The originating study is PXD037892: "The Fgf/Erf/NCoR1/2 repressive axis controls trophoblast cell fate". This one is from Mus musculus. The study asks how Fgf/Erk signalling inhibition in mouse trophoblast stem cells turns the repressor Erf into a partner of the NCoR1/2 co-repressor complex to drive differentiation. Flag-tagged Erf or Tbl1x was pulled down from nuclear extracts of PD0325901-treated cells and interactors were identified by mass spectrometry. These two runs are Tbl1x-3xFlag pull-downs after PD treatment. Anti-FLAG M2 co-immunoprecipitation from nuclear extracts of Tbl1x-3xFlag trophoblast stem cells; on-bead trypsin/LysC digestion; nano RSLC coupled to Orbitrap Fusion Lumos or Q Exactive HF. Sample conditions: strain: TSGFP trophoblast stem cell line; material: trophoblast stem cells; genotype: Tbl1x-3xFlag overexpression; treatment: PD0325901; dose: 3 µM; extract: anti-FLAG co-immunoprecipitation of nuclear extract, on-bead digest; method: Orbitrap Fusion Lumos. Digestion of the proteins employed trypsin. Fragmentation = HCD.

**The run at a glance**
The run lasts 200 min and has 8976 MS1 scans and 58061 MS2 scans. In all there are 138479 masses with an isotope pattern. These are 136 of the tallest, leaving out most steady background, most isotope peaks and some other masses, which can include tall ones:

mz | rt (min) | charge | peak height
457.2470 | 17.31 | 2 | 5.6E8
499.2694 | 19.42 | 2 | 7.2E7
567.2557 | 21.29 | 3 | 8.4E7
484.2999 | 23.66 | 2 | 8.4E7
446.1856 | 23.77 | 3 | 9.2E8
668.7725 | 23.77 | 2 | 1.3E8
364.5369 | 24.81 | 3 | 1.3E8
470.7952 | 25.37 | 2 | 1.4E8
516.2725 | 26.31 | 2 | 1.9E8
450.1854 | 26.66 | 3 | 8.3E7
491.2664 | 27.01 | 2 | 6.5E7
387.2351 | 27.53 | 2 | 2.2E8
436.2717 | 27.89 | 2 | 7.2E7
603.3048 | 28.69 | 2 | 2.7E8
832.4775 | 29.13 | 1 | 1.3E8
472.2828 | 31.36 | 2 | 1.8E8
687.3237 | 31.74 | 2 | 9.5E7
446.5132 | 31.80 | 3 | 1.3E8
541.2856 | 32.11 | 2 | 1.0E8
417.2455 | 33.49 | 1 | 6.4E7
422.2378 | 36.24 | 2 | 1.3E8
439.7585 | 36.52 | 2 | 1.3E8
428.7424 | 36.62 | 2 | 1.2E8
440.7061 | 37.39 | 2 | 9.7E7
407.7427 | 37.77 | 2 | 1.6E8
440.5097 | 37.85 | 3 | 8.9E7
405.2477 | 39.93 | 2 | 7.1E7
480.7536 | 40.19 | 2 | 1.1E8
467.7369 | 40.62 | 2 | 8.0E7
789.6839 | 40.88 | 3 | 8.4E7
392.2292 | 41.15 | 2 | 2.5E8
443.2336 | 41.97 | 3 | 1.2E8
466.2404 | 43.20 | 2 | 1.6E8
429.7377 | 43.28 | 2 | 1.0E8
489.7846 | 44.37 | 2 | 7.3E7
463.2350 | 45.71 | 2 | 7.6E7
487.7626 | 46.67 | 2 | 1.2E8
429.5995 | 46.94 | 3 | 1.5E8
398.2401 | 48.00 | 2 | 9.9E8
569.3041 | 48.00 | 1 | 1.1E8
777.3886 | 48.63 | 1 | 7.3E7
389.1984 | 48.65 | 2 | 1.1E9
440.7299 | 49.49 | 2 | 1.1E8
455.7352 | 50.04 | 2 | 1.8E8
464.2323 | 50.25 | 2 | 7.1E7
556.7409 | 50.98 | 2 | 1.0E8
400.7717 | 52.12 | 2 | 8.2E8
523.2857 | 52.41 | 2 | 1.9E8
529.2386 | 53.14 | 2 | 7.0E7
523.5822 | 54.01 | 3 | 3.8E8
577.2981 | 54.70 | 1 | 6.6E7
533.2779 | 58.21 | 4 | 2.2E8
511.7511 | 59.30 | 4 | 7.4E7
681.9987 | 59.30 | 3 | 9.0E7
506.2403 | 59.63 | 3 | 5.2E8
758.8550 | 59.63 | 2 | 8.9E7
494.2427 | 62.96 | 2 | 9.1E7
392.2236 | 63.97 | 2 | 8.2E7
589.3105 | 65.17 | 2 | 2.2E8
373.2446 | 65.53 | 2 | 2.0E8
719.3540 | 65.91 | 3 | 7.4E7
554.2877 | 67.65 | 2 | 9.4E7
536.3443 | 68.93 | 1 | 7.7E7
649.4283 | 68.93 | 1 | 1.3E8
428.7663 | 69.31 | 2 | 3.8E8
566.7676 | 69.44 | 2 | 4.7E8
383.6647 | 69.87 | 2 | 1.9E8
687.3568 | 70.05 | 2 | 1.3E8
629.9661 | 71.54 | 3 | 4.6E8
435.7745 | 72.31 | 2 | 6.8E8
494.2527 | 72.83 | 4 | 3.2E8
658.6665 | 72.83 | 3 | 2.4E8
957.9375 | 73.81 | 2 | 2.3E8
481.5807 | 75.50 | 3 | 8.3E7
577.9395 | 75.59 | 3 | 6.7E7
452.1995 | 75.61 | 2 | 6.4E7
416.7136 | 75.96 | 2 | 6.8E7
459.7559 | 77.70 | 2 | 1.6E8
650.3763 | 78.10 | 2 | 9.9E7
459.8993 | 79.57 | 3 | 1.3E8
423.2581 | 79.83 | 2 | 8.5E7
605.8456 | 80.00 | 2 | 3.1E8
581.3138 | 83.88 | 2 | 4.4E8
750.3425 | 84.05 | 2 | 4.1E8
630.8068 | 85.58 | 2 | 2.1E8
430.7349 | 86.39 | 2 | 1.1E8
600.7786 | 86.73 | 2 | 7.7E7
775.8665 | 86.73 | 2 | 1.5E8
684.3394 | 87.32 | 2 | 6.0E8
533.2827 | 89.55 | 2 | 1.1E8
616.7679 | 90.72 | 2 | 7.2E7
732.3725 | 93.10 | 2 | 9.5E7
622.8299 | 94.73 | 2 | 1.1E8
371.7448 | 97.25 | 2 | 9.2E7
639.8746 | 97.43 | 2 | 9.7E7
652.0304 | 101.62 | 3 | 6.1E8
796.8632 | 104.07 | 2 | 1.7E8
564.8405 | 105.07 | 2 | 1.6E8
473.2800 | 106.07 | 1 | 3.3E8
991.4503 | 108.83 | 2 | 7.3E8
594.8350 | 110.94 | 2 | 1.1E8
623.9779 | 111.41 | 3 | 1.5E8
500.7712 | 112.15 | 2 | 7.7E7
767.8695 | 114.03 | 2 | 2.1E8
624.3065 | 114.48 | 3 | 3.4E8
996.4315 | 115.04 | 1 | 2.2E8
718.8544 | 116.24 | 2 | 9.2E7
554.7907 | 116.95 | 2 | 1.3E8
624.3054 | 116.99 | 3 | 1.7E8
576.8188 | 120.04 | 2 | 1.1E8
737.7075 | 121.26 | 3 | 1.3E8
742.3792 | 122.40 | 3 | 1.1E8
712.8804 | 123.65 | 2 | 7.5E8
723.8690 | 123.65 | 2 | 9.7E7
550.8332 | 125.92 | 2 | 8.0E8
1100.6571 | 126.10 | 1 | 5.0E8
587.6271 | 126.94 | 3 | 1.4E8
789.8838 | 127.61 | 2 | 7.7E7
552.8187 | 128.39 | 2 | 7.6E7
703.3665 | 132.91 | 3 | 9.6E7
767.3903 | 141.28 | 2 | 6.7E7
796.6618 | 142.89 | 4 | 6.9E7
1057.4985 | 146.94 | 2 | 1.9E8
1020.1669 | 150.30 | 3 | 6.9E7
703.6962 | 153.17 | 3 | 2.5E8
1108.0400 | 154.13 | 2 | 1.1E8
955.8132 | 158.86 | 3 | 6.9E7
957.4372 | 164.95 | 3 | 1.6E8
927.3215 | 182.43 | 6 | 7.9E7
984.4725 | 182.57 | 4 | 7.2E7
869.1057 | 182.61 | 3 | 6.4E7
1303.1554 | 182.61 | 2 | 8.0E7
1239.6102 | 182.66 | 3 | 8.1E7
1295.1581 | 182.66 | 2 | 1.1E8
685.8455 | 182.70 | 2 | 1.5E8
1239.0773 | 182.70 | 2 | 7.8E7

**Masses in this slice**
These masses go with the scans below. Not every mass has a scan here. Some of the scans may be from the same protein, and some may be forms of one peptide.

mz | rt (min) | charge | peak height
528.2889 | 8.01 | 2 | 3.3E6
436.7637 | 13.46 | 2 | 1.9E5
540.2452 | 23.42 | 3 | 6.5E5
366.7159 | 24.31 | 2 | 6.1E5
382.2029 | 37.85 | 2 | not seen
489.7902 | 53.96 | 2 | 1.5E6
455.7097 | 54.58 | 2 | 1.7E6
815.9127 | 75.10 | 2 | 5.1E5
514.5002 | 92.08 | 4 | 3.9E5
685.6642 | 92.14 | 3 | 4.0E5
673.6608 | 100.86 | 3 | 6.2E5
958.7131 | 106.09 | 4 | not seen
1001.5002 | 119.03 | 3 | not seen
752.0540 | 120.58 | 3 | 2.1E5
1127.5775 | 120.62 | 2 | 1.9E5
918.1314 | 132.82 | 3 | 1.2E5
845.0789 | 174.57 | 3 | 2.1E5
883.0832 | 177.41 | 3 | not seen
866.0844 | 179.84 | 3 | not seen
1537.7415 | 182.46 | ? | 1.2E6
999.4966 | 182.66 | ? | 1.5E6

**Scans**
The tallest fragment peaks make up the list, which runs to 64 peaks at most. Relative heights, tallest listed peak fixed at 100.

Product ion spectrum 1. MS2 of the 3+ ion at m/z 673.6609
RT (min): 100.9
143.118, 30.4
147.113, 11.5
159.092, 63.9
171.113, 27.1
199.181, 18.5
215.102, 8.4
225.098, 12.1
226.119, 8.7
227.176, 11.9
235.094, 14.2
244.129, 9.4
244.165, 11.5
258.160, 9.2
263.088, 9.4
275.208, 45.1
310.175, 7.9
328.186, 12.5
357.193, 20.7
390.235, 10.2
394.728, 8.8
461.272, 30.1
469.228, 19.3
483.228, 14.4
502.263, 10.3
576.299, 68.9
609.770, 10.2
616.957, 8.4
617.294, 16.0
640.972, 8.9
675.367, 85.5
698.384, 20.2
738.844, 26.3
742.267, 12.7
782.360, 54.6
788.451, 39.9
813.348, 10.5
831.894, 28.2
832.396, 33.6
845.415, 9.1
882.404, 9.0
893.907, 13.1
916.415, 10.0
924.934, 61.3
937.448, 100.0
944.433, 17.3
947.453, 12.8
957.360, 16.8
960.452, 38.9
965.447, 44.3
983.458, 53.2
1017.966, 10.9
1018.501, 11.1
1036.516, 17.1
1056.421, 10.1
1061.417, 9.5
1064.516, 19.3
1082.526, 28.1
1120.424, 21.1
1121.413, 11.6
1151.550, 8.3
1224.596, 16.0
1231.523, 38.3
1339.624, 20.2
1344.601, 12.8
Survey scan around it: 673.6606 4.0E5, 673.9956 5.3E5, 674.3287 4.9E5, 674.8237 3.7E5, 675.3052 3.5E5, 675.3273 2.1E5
Likeliest peptide: VAWVSHDSTVC[+45.9877]LVDADKK (very strong, 99%)
Assignments: 143.118 (a2); 147.113 (y1); 159.092 (imm(W)); 171.113 (b2); 215.102 (int VD); 225.098 (int SH); 235.094 (int C[+45.9877]L-CO); 244.129 (int DK); 263.088 (int C[+45.9877]L); 275.208 (y2); 328.186 (int LVD); 357.193 (b3); 390.235 (y3); 394.728 (y7 2+); 461.272 (y4); 469.228 (y8 2+); 483.228 (b9-H2O 2+); 576.299 (y5); 616.957 (y16 3+); 617.294 (y16 3+ iso1); 675.367 (y6); 738.844 (y13 2+); 782.360 (y14 2+); 788.451 (y7); 831.894 (y15 2+); 832.396 (y15 2+ iso1); 882.404 (b8); 916.415 (y16-NH3 2+); 924.934 (y16 2+); 937.448 (y8); 960.452 (y17 2+); 965.447 (b9-H2O); 983.458 (b9); 1018.501 (y9-H2O); 1036.516 (y9); 1064.516 (b10-H2O); 1082.526 (b10); 1224.596 (y11); 1231.523 (b11); 1339.624 (y12); 1344.601 (b12)

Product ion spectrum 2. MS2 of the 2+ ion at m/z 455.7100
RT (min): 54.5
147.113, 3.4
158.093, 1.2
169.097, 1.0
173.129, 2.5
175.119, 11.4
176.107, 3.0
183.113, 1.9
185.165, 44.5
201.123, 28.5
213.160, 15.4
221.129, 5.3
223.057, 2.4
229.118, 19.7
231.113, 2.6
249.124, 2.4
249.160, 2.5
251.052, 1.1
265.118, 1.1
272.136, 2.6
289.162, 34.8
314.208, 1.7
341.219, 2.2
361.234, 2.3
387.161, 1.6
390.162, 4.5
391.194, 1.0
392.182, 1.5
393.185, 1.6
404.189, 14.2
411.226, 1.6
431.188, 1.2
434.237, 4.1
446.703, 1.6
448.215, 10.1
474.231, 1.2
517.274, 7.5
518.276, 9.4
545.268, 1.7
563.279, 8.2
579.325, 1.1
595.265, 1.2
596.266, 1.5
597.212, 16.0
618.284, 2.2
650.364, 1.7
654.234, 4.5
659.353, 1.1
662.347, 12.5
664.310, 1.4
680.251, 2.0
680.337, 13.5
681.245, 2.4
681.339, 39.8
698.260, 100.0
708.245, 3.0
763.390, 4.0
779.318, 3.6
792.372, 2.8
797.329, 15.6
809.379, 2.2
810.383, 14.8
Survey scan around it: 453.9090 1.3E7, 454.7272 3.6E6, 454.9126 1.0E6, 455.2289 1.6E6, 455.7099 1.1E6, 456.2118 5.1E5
Likeliest peptide: IVTC[+45.9877]GTDR (very strong, 99%)
Assignments: 158.093 (y1-NH3); 173.129 (int VT-CO); 175.119 (y1); 183.113 (int VT-H2O); 185.165 (a2); 201.123 (int VT); 213.160 (b2); 223.057 (int TC[+45.9877]-CO); 251.052 (int TC[+45.9877]); 272.136 (y2-H2O); 314.208 (b3); 390.162 (y7-H2O 2+); 391.194 (y3); 431.188 (y4-NH3); 446.703 (parent-H2O 2+); 448.215 (y4); 597.212 (y5); 680.251 (y6-H2O); 698.260 (y6); 779.318 (y7-H2O); 797.329 (y7)

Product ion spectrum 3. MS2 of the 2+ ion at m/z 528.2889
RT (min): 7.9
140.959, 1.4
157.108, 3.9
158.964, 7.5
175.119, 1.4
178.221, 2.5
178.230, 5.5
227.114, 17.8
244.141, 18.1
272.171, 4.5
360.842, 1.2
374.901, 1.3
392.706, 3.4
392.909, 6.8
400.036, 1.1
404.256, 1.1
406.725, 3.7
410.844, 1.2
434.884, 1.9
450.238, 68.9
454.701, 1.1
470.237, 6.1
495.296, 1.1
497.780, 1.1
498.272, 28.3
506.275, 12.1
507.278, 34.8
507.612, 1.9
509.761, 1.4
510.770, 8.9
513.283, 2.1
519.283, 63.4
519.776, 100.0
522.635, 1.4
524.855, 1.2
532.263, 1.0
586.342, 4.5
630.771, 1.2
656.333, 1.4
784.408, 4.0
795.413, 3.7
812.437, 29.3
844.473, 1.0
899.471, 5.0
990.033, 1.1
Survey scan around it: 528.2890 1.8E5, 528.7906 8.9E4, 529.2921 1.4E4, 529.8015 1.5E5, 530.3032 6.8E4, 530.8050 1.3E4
Likeliest peptide: RSTGPRQ[+0.9840]PR (weak, 60%) / SRPETGRPR (very weak, 10%)
More than one peptide fits the precursor and some of the fragments.
Assignments under the best match: 157.108 (y1-H2O); 175.119 (y1); 227.114 (b2-NH3); 244.141 (b2); 272.171 (y2); 392.706 (b7 2+); 406.725 (y7 2+); 450.238 (y8 2+); 519.283 (parent-H2O 2+); 519.776 (parent-NH3 2+); 784.408 (b7); 795.413 (y7-NH3); 812.437 (y7); 899.471 (y8)

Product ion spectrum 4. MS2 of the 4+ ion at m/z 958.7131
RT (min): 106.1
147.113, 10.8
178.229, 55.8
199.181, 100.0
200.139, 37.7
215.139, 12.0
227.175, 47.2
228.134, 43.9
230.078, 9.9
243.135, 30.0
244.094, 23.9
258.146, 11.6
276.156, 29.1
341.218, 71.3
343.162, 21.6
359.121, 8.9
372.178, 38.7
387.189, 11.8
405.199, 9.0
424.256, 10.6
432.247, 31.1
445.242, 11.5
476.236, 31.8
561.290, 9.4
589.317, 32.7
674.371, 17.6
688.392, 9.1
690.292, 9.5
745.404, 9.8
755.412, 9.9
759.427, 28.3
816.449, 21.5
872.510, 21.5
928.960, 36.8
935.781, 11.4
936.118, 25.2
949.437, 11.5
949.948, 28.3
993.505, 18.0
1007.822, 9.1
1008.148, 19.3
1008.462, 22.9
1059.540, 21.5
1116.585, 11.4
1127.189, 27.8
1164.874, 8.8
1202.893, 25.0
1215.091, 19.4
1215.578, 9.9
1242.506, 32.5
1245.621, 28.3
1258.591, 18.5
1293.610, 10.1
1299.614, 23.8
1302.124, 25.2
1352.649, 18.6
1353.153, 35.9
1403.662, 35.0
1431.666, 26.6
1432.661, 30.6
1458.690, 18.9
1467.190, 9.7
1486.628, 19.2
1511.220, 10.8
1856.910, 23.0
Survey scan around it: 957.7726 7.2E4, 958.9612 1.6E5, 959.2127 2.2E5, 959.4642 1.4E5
Likeliest peptide: IINLDNESQTTSSSNNEKPEQEKEEDIAVLAEEK (very strong, 99%)
Assignments: 147.113 (y1); 199.181 (a2); 200.139 (int IN-CO); 227.175 (b2); 228.134 (int IN); 230.078 (int DN); 244.094 (int NE); 258.146 (y2-H2O); 276.156 (y2); 341.218 (b3); 343.162 (int NLD); 359.121 (int DNE); 387.189 (y3-H2O); 405.199 (y3); 476.236 (y4); 589.317 (y5); 688.392 (y6); 759.427 (y7); 872.510 (y8); 928.960 (y16 2+); 935.781 (y25 3+); 936.118 (y25 3+ iso1); 1116.585 (y10); 1215.091 (y21 2+); 1245.621 (y11); 1258.591 (y22 2+); 1293.610 (y23-NH3 2+); 1299.614 (b12-NH3); 1302.124 (y23 2+); 1352.649 (y24 2+); 1353.153 (y24 2+ iso1); 1403.662 (b13); 1458.690 (y26-NH3 2+); 1467.190 (y26 2+); 1856.910 (y16)

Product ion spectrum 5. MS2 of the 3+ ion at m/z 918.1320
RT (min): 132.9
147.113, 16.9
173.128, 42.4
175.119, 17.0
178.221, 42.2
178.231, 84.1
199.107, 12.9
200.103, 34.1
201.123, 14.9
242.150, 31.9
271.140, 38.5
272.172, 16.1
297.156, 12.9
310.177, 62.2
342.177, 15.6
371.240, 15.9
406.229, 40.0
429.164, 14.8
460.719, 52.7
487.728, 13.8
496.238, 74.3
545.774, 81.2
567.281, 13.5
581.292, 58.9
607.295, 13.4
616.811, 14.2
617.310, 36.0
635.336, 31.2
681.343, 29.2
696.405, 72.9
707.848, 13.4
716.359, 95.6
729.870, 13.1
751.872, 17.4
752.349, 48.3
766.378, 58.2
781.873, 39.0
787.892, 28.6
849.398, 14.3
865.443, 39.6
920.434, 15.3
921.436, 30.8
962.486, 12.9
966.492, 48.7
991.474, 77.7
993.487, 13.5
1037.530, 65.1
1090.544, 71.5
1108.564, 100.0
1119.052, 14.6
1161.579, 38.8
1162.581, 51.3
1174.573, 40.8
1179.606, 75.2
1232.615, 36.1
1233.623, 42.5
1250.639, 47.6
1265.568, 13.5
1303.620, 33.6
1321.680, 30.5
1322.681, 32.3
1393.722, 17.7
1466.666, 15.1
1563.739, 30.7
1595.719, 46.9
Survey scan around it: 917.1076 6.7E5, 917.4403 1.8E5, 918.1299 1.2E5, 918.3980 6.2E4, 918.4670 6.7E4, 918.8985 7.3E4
Likeliest peptide: AAQHQANQAAVAAQAAAAAATVMTQSTAK (very strong, 99%)
Assignments: 147.113 (y1); 200.103 (int AQ); 201.123 (y2-NH3); 242.150 (int AAV); 271.140 (b3); 342.177 (int AAQA); 406.229 (y4); 460.719 (b9 2+); 487.728 (b10-NH3 2+); 496.238 (b10 2+); 545.774 (b11 2+); 581.292 (b12 2+); 607.295 (b6); 616.811 (b13 2+); 617.310 (y13-NH3 2+); 635.336 (y6); 707.848 (b15-NH3 2+); 716.359 (b15 2+); 751.872 (b16 2+); 766.378 (y7); 787.892 (y17-NH3 2+); 849.398 (b8); 865.443 (y8); 920.434 (b9); 966.492 (y9); 991.474 (b10); 1037.530 (y10); 1090.544 (b11); 1108.564 (y11); 1161.579 (b12); 1162.581 (y12-NH3); 1179.606 (y12); 1232.615 (b13); 1233.623 (y13-NH3); 1250.639 (y13); 1321.680 (y14); 1322.681 (y14 iso1)

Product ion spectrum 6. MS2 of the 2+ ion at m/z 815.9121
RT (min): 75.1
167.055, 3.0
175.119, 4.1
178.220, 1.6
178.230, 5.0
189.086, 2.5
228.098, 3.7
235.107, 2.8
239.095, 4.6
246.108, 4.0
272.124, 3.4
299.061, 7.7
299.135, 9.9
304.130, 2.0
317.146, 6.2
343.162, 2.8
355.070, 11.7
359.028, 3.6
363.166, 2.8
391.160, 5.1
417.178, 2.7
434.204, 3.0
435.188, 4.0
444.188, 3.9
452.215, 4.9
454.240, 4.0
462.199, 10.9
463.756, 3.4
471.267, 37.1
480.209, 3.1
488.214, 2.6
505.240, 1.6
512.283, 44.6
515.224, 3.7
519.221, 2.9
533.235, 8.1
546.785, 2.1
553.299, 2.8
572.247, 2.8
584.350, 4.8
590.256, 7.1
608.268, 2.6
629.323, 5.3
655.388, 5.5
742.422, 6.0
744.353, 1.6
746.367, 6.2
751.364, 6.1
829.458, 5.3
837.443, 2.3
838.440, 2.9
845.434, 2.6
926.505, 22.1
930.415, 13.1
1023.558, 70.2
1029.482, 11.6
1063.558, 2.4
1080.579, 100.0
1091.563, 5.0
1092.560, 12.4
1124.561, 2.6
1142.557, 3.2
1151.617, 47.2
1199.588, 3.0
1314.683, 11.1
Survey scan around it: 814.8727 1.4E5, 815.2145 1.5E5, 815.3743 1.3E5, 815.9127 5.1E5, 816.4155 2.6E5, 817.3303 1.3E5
Likeliest peptide: ASGTYAGPPSSALPAQR (very strong, 99%)
Assignments: 175.119 (y1); 235.107 (int YA); 272.124 (int PSS); 299.135 (b4-H2O); 317.146 (b4); 343.162 (int PSSA); 452.215 (a5); 454.240 (y4-NH3); 462.199 (b5-H2O); 463.756 (y9 2+); 471.267 (y4); 480.209 (b5); 512.283 (y10 2+); 533.235 (b6-H2O); 553.299 (int PPSSAL); 584.350 (y5); 590.256 (b7-H2O); 608.268 (b7); 655.388 (y6); 742.422 (y7); 829.458 (y8); 926.505 (y9); 1023.558 (y10); 1063.558 (y11-NH3); 1080.579 (y11); 1142.557 (b13-H2O); 1151.617 (y12); 1314.683 (y13)
Likely also present: TSGADGLVGEDGPADAAK/2 at m/z 815.88, with 189.086 (b2); 246.108 (b3); 629.323 (y7); 744.353 (y8); 930.415 (y10); 1029.482 (y11); 1199.588 (y13)

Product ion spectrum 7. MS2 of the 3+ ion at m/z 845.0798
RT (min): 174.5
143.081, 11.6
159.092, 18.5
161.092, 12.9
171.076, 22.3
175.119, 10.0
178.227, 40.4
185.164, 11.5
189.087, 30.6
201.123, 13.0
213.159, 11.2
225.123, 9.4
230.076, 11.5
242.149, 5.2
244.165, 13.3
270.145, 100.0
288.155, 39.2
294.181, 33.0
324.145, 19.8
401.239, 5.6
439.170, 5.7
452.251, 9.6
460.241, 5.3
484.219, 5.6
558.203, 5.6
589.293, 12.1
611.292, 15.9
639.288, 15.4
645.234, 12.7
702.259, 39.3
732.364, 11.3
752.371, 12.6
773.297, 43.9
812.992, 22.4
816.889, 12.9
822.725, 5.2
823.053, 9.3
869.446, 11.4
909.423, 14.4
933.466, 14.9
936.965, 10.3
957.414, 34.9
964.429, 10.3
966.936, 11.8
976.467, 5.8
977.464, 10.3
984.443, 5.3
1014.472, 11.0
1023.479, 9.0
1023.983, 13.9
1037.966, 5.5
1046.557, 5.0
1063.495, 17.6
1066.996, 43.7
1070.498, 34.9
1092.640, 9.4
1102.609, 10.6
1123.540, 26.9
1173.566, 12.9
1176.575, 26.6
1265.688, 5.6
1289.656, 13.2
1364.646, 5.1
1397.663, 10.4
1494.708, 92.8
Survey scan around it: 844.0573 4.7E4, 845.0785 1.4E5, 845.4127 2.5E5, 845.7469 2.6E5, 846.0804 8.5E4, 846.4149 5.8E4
Likeliest peptide: STVLSLDWHPNNVLLAAGSC[+45.9877]DFK (very strong, 99%)
Assignments: 143.081 (int AA); 159.092 (imm(W)); 161.092 (a2); 171.076 (b2-H2O); 185.164 (int VL-CO); 189.087 (b2); 201.123 (int TV); 213.159 (int VL); 270.145 (b3-H2O); 288.155 (b3); 294.181 (y2); 324.145 (int WH); 401.239 (b4); 439.170 (int DWH); 558.203 (y4); 645.234 (y5); 702.259 (y6); 732.364 (b13 2+); 773.297 (y7); 909.423 (y16 2+); 957.414 (y9); 966.936 (y17 2+); 1014.472 (y18-H2O 2+); 1023.479 (y18 2+); 1023.983 (y18 2+ iso1); 1066.996 (y19 2+); 1070.498 (y10); 1123.540 (y20 2+); 1364.646 (b12); 1397.663 (y13); 1494.708 (y14)

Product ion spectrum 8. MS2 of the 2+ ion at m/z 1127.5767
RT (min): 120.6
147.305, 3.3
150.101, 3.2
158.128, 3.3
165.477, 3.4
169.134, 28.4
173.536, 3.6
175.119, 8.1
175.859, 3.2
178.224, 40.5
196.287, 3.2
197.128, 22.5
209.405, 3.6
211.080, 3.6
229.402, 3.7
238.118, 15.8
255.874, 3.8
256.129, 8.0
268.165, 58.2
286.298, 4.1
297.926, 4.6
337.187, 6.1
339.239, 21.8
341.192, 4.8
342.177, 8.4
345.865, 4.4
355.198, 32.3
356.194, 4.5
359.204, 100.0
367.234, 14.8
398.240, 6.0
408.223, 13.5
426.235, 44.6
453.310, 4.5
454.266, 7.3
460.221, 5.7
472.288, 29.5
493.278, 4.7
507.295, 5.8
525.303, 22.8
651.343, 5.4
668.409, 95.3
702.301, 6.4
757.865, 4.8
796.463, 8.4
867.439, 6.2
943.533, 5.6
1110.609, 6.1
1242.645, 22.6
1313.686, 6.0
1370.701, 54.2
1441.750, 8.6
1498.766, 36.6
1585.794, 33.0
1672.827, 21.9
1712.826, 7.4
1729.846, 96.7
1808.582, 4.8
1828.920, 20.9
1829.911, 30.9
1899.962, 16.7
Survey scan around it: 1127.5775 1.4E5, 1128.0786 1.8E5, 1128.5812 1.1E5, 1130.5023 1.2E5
Likeliest peptide: ASPVAVGSSGAGADPSFQPVLPSR (very strong, 99%)
Assignments: 169.134 (int PV-CO); 175.119 (y1); 197.128 (int PV); 238.118 (b3-H2O); 256.129 (b3); 268.165 (int PVA); 337.187 (b4-H2O); 341.192 (y3-H2O); 342.177 (y3-NH3); 355.198 (b4); 359.204 (y3); 367.234 (int PVAV); 398.240 (a5); 408.223 (b5-H2O); 426.235 (b5); 460.221 (int PSFQ); 472.288 (y4); 507.295 (b6-H2O); 525.303 (b6); 651.343 (b8-H2O); 668.409 (y6); 796.463 (y7); 943.533 (y8); 1242.645 (y11); 1313.686 (y12); 1370.701 (y13); 1441.750 (y14); 1498.766 (y15); 1585.794 (y16); 1672.827 (y17); 1712.826 (y18-NH3); 1729.846 (y18); 1828.920 (y19); 1829.911 (y19 iso1); 1899.962 (y20)

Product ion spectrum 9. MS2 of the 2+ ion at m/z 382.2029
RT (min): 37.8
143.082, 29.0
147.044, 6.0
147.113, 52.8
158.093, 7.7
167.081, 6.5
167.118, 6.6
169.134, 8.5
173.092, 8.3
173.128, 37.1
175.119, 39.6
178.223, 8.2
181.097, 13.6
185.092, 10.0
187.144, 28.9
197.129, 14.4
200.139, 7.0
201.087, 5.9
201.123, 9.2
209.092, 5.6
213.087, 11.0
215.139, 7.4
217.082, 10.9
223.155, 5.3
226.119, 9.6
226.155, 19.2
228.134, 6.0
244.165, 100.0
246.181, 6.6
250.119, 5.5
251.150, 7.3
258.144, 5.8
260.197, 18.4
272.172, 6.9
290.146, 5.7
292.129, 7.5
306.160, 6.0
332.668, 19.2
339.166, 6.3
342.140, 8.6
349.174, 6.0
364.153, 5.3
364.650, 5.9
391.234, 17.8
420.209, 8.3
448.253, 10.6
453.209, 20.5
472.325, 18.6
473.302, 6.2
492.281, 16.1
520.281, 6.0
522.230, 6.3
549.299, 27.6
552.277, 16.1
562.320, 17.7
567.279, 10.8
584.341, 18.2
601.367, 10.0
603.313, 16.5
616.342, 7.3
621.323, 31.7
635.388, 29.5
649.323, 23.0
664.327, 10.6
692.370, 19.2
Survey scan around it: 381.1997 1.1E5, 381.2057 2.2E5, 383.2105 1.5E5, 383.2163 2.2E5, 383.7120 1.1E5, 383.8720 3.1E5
Likeliest peptide: AAETFPK (very strong, 99%)
Assignments: 143.082 (b2); 147.113 (y1); 226.155 (y2-H2O); 244.165 (y2); 391.234 (y3); 492.281 (y4); 603.313 (y5-H2O); 621.323 (y5)

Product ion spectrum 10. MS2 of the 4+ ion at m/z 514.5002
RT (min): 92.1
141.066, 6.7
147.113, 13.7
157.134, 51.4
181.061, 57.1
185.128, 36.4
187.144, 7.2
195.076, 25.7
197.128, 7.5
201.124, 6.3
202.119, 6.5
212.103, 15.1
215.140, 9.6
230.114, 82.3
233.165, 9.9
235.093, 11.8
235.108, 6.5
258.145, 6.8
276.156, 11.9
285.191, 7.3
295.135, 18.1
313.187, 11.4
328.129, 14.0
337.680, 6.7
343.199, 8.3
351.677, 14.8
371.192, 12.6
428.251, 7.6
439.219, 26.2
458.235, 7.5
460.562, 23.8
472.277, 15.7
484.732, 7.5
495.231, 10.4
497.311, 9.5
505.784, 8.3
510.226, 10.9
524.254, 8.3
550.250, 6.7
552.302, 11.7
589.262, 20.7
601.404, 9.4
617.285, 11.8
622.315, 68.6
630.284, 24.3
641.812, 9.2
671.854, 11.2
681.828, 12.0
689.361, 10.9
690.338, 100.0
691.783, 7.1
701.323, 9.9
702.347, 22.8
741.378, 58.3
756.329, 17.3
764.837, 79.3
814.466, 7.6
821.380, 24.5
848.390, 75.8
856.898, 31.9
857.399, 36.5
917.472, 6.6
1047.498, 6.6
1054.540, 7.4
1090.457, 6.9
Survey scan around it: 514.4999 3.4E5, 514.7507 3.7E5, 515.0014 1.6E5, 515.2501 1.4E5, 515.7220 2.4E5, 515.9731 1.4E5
Likeliest peptide: TQIAIC[+45.9877]PNNHEVHIYEK (very strong, 99%)
Assignments: 147.113 (y1); 157.134 (int IA-CO); 185.128 (int IA); 202.119 (a2); 212.103 (b2-H2O); 230.114 (b2); 258.145 (y2-H2O); 276.156 (y2); 313.187 (int QIA); 343.199 (b3); 439.219 (y3); 460.562 (y11 3+); 510.226 (y12 3+); 552.302 (y4); 641.812 (y10 2+); 681.828 (y11-NH3 2+); 689.361 (y5); 690.338 (y11 2+); 764.837 (y12 2+); 821.380 (y13 2+); 848.390 (y14-NH3 2+); 856.898 (y14 2+); 857.399 (y14 2+ iso1); 917.472 (y7); 1054.540 (y8)

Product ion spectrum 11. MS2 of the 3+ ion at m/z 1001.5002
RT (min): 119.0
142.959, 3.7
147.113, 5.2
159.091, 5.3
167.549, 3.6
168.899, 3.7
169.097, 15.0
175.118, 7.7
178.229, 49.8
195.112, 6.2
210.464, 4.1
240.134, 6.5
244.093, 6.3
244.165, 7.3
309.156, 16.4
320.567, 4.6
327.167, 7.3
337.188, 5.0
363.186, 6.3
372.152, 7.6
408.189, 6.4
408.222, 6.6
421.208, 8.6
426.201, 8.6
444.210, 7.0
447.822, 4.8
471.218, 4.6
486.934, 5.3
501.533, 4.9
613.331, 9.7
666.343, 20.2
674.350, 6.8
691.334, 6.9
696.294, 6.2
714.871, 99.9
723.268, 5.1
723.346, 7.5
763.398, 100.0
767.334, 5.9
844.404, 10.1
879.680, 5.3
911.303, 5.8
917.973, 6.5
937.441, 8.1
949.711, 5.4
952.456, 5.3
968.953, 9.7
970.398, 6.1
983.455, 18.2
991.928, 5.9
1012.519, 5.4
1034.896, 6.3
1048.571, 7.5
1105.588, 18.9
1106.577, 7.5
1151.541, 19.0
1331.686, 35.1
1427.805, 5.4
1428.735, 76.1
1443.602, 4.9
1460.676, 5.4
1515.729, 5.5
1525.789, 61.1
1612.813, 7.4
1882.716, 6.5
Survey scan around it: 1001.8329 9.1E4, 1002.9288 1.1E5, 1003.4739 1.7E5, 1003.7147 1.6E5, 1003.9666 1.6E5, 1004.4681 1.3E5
Likeliest peptide: GGQEVGNAAQAPAPAASPPPEGPVLTFQSEK (strong, 90%)
Assignments: 147.113 (y1); 169.097 (int AP); 195.112 (int PP); 240.134 (int APA); 327.167 (int PAAS); 337.188 (int APAP); 363.186 (y3); 372.152 (b4); 408.222 (int PAPAA); 421.208 (int PPPE); 471.218 (b5); 666.343 (y12 2+); 696.294 (b8-NH3); 714.871 (y13 2+); 763.398 (y14 2+); 767.334 (b9-NH3); 917.973 (y18-NH3 2+); 983.455 (b11); 1048.571 (y9); 1105.588 (y10); 1151.541 (b13); 1331.686 (y12); 1428.735 (y13); 1460.676 (b17-NH3); 1525.789 (y14); 1612.813 (y15)

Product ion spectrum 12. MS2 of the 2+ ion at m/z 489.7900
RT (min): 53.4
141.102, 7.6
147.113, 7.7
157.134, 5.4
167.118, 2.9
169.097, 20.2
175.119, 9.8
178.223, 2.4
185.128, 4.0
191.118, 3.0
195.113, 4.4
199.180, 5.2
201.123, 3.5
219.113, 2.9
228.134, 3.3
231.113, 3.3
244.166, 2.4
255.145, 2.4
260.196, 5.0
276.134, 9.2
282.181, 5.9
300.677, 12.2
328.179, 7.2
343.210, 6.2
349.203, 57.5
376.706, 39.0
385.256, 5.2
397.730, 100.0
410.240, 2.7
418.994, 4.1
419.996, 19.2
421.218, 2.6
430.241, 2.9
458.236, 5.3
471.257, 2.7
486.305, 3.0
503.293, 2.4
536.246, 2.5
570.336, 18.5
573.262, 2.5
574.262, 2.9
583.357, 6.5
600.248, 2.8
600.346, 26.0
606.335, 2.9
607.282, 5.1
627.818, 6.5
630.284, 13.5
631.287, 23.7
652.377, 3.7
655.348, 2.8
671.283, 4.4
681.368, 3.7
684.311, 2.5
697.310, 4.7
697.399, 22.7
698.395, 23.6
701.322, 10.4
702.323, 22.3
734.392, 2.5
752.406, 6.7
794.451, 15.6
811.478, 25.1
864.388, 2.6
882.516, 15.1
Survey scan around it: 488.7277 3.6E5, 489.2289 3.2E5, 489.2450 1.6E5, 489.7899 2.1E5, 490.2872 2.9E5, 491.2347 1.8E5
Likeliest peptide: LAPPPSAVAR (moderate, 75%)
Assignments: 157.134 (a2); 167.118 (b2-H2O); 175.119 (y1); 185.128 (b2); 282.181 (b3); 300.677 (y6 2+); 349.203 (y7 2+); 397.730 (y8 2+); 503.293 (y5); 600.346 (y6); 697.399 (y7); 794.451 (y8)

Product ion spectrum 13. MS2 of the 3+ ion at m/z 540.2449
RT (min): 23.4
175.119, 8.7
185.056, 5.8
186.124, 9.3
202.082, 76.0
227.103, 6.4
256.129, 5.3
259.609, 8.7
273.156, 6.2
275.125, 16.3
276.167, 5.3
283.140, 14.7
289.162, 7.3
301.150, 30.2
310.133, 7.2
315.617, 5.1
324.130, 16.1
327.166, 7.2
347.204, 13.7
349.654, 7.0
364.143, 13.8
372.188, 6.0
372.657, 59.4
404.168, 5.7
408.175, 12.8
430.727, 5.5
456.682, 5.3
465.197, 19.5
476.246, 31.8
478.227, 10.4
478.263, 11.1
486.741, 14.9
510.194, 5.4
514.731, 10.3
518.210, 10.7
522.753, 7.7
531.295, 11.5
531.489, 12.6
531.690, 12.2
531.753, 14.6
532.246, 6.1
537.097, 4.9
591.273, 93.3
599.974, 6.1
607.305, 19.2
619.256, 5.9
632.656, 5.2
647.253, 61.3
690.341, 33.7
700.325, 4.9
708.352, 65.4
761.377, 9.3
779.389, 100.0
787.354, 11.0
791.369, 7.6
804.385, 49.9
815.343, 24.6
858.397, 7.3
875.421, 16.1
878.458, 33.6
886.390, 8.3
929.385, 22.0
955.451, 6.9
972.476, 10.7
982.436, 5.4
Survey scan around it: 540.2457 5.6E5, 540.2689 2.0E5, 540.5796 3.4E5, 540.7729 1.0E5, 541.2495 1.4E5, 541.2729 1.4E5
Likeliest peptide: HHENEPANVDEATR (very strong, 99%)
Assignments: 175.119 (y1); 227.103 (int EP); 259.609 (b4 2+); 275.125 (b2); 276.167 (y2); 283.140 (int PAN); 315.617 (b5-NH3 2+); 324.130 (b5 2+); 347.204 (y3); 364.143 (b6-NH3 2+); 372.657 (b6 2+); 404.168 (b3); 408.175 (b7 2+); 456.682 (b8-NH3 2+); 465.197 (b8 2+); 476.246 (y4); 478.227 (y9-NH3 2+); 486.741 (y9 2+); 510.194 (int HENE); 514.731 (b9 2+); 518.210 (b4); 591.273 (y5); 619.256 (a5); 647.253 (b5); 690.341 (y6); 787.354 (y7-NH3); 804.385 (y7); 815.343 (b7); 858.397 (y8-NH3); 875.421 (y8); 929.385 (b8); 955.451 (y9-NH3); 972.476 (y9)
Likely also present: SNVATETTTR/2 at m/z 540.27, with 202.082 (b2); 301.150 (b3); 372.188 (b4); 478.263 (y4); 607.305 (y5); 708.352 (y6); 779.389 (y7); 878.458 (y8)

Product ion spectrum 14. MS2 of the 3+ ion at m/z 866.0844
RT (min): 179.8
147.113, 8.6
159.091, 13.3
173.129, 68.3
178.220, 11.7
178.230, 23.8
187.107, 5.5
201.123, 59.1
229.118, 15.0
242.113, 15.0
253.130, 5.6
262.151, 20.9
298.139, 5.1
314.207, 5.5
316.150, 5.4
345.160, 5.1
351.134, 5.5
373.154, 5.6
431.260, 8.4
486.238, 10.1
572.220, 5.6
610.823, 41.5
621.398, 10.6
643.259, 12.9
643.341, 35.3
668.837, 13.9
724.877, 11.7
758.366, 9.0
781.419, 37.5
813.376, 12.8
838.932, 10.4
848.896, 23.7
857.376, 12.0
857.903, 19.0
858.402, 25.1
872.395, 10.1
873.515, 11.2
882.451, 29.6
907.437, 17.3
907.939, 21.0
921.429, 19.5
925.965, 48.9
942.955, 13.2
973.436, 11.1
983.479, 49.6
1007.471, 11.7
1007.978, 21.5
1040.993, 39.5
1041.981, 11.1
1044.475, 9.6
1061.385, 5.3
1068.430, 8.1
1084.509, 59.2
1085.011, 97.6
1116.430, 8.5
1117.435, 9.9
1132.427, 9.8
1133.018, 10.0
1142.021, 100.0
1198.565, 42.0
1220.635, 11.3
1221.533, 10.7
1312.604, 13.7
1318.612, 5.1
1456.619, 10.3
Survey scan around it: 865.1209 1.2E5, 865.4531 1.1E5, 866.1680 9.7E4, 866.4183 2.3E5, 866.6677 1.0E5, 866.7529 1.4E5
Likeliest peptide: SLLDSDDSSDLLDFALSASRPESR (very strong, 99%)
Assignments: 173.129 (a2); 201.123 (b2); 229.118 (int LD); 262.151 (y2); 298.139 (int LDS-H2O); 314.207 (b3); 316.150 (int LDS); 610.823 (y11 2+); 724.877 (y13 2+); 781.419 (y14 2+); 838.932 (y15 2+); 882.451 (y16 2+); 925.965 (y17 2+); 983.479 (y18 2+); 1040.993 (y19 2+); 1084.509 (y20 2+); 1085.011 (y20 2+ iso1); 1133.018 (y21-H2O 2+); 1142.021 (y21 2+); 1198.565 (y22 2+); 1220.635 (y11)

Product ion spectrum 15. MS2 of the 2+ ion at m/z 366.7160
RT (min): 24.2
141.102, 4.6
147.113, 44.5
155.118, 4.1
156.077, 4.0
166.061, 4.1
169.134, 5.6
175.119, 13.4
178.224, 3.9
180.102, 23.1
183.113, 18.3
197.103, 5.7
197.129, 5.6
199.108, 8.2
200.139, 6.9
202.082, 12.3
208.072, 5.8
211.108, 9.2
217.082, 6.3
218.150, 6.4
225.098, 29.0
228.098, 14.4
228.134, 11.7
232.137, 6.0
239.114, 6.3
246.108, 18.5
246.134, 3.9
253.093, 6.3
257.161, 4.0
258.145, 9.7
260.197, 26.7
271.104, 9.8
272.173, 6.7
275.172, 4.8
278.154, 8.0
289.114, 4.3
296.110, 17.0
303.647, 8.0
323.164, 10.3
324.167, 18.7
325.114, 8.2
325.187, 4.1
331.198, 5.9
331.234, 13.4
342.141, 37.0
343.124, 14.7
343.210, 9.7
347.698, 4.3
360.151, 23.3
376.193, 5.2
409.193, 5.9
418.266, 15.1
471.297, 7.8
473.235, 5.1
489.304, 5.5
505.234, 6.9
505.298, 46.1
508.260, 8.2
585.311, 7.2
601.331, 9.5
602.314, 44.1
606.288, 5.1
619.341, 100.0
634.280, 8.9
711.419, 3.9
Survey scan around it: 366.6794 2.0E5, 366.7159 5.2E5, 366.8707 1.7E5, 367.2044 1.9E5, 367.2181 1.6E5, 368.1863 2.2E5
Likeliest peptide: INSSAIK (very strong, 99%)
Assignments: 147.113 (y1); 200.139 (a2); 202.082 (int NS); 211.108 (b2-NH3); 228.098 (int SSA-H2O); 228.134 (b2); 246.108 (int SSA); 260.197 (y2); 271.104 (int NSS-H2O); 289.114 (int NSS); 331.234 (y3); 360.151 (int NSSA); 418.266 (y4); 473.235 (b5); 505.298 (y5); 601.331 (y6-H2O); 602.314 (y6-NH3); 619.341 (y6)

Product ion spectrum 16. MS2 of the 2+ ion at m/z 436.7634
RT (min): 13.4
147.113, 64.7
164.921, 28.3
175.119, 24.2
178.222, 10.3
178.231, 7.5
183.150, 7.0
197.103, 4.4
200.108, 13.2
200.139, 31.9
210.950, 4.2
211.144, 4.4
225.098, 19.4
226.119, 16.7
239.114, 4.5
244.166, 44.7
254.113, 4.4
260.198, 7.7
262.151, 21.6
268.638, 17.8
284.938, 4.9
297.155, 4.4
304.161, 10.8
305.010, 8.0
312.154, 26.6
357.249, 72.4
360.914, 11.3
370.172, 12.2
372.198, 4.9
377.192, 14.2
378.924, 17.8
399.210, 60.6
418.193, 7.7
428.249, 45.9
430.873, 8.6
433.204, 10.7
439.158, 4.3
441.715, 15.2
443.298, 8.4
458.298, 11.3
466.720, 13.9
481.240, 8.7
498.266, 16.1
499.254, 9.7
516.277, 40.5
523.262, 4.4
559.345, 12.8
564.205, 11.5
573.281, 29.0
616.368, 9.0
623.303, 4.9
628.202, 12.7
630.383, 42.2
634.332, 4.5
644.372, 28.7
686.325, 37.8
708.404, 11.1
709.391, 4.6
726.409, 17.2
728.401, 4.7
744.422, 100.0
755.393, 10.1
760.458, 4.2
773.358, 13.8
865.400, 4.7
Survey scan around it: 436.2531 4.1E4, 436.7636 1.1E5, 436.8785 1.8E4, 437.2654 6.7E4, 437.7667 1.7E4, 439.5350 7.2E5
Likeliest peptide: KNATTPLK (very strong, 99%)
Assignments: 147.113 (y1); 183.150 (int PL-CO); 211.144 (int PL); 226.119 (b2-NH3); 260.198 (y2); 297.155 (b3-NH3); 357.249 (y3); 428.249 (parent-NH3 2+); 458.298 (y4); 498.266 (b5-H2O); 499.254 (b5-NH3); 516.277 (b5); 559.345 (y5); 630.383 (y6); 708.404 (b7-H2O); 709.391 (b7-NH3); 726.409 (b7); 744.422 (y7)

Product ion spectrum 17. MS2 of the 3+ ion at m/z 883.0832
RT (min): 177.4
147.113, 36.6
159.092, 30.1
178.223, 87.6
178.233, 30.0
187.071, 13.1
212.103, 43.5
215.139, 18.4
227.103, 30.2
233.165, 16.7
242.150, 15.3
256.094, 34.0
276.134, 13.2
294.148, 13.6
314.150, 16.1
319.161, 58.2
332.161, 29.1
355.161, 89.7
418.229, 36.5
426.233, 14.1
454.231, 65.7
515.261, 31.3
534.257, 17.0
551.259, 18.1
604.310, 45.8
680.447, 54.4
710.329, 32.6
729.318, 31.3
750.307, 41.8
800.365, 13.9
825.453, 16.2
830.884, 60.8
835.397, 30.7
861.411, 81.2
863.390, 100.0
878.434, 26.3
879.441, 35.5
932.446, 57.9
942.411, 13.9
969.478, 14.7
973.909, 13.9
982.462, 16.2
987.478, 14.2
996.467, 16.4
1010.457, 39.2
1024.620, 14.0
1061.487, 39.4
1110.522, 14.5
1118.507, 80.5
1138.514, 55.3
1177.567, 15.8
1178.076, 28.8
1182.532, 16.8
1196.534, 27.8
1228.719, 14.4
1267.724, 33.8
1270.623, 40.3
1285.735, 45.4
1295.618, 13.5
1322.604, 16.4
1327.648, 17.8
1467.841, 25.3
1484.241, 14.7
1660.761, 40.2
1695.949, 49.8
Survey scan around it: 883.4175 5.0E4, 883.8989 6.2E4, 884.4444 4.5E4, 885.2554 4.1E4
Likeliest peptide: N[+0.9840]GTLFPEQVPSGPGFGEAGAEWVGDK (moderate, 75%)
Assignments: 147.113 (y1); 159.092 (imm(W)); 212.103 (int GPG); 256.094 (b3-H2O); 294.148 (y5-NH3 2+); 319.161 (y3); 355.161 (int PEQ); 418.229 (y4); 454.231 (int PEQV); 534.257 (b5); 604.310 (y5); 710.329 (y14 2+); 830.884 (y17 2+); 861.411 (y8); 932.446 (y9); 987.478 (b9); 1061.487 (y10); 1118.507 (y11); 1322.604 (y13); 1660.761 (y17)

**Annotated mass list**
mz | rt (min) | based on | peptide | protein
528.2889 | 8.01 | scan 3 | RSTGPRQ[+0.9840]PR (uncertain) | Ahdc1, if the peptide is right
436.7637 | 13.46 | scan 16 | KNATTPLK | Smn1
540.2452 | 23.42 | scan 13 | HHENEPANVDEATR | Rbis
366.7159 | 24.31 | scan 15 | INSSAIK | Men1
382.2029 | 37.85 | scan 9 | AAETFPK | Ahdc1
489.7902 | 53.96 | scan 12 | LAPPPSAVAR (uncertain) | Ahdc1, if the peptide is right
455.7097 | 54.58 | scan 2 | IVTC[+45.9877]GTDR | Arpc1b
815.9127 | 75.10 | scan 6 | ASGTYAGPPSSALPAQR | Ahdc1
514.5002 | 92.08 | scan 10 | TQIAIC[+45.9877]PNNHEVHIYEK | Arpc1b
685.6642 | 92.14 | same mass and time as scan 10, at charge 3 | TQIAIC[+45.9877]PNNHEVHIYEK | Arpc1b
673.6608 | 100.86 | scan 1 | VAWVSHDSTVC[+45.9877]LVDADKK | Arpc1b
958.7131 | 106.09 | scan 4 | IINLDNESQTTSSSNNEKPEQEKEEDIAVLAEEK | Wdr48
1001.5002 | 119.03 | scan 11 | GGQEVGNAAQAPAPAASPPPEGPVLTFQSEK | Men1
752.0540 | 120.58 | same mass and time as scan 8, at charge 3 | ASPVAVGSSGAGADPSFQPVLPSR | Ahdc1
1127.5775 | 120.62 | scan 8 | ASPVAVGSSGAGADPSFQPVLPSR | Ahdc1
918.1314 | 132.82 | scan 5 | AAQHQANQAAVAAQAAAAAATVMTQSTAK | Mbnl2
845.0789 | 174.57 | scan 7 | STVLSLDWHPNNVLLAAGSC[+45.9877]DFK | Arpc1b (or a close relative)
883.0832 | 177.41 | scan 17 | N[+0.9840]GTLFPEQVPSGPGFGEAGAEWVGDK (uncertain) | Ahdc1, if the peptide is right
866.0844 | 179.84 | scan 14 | SLLDSDDSSDLLDFALSASRPESR | Ahdc1
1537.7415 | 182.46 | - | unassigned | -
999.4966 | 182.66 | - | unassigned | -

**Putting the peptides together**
- Scans 1, 2, 7 and 10: 4 peptides of Actin-related protein 2/3 complex subunit 1B (Arpc1b, Q9WV32). These scans cover residues 21-37, 67-74, 143-165 and 217-234 of its 372 residues. 1 of the peptides could also come from a close relative.
- Scans 6, 8, 9 and 14: 4 peptides of Transcription factor Gibbin (Ahdc1, Q6PAL7). These scans cover residues 838-861, 863-879, 891-914 and 936-942 of its 1594 residues. Scans 3, 12 and 17 may belong here too.
- Scans 11 and 15: 2 peptides of Menin (Men1, O88559). These scans cover residues 528-558 and 571-577 of its 611 residues.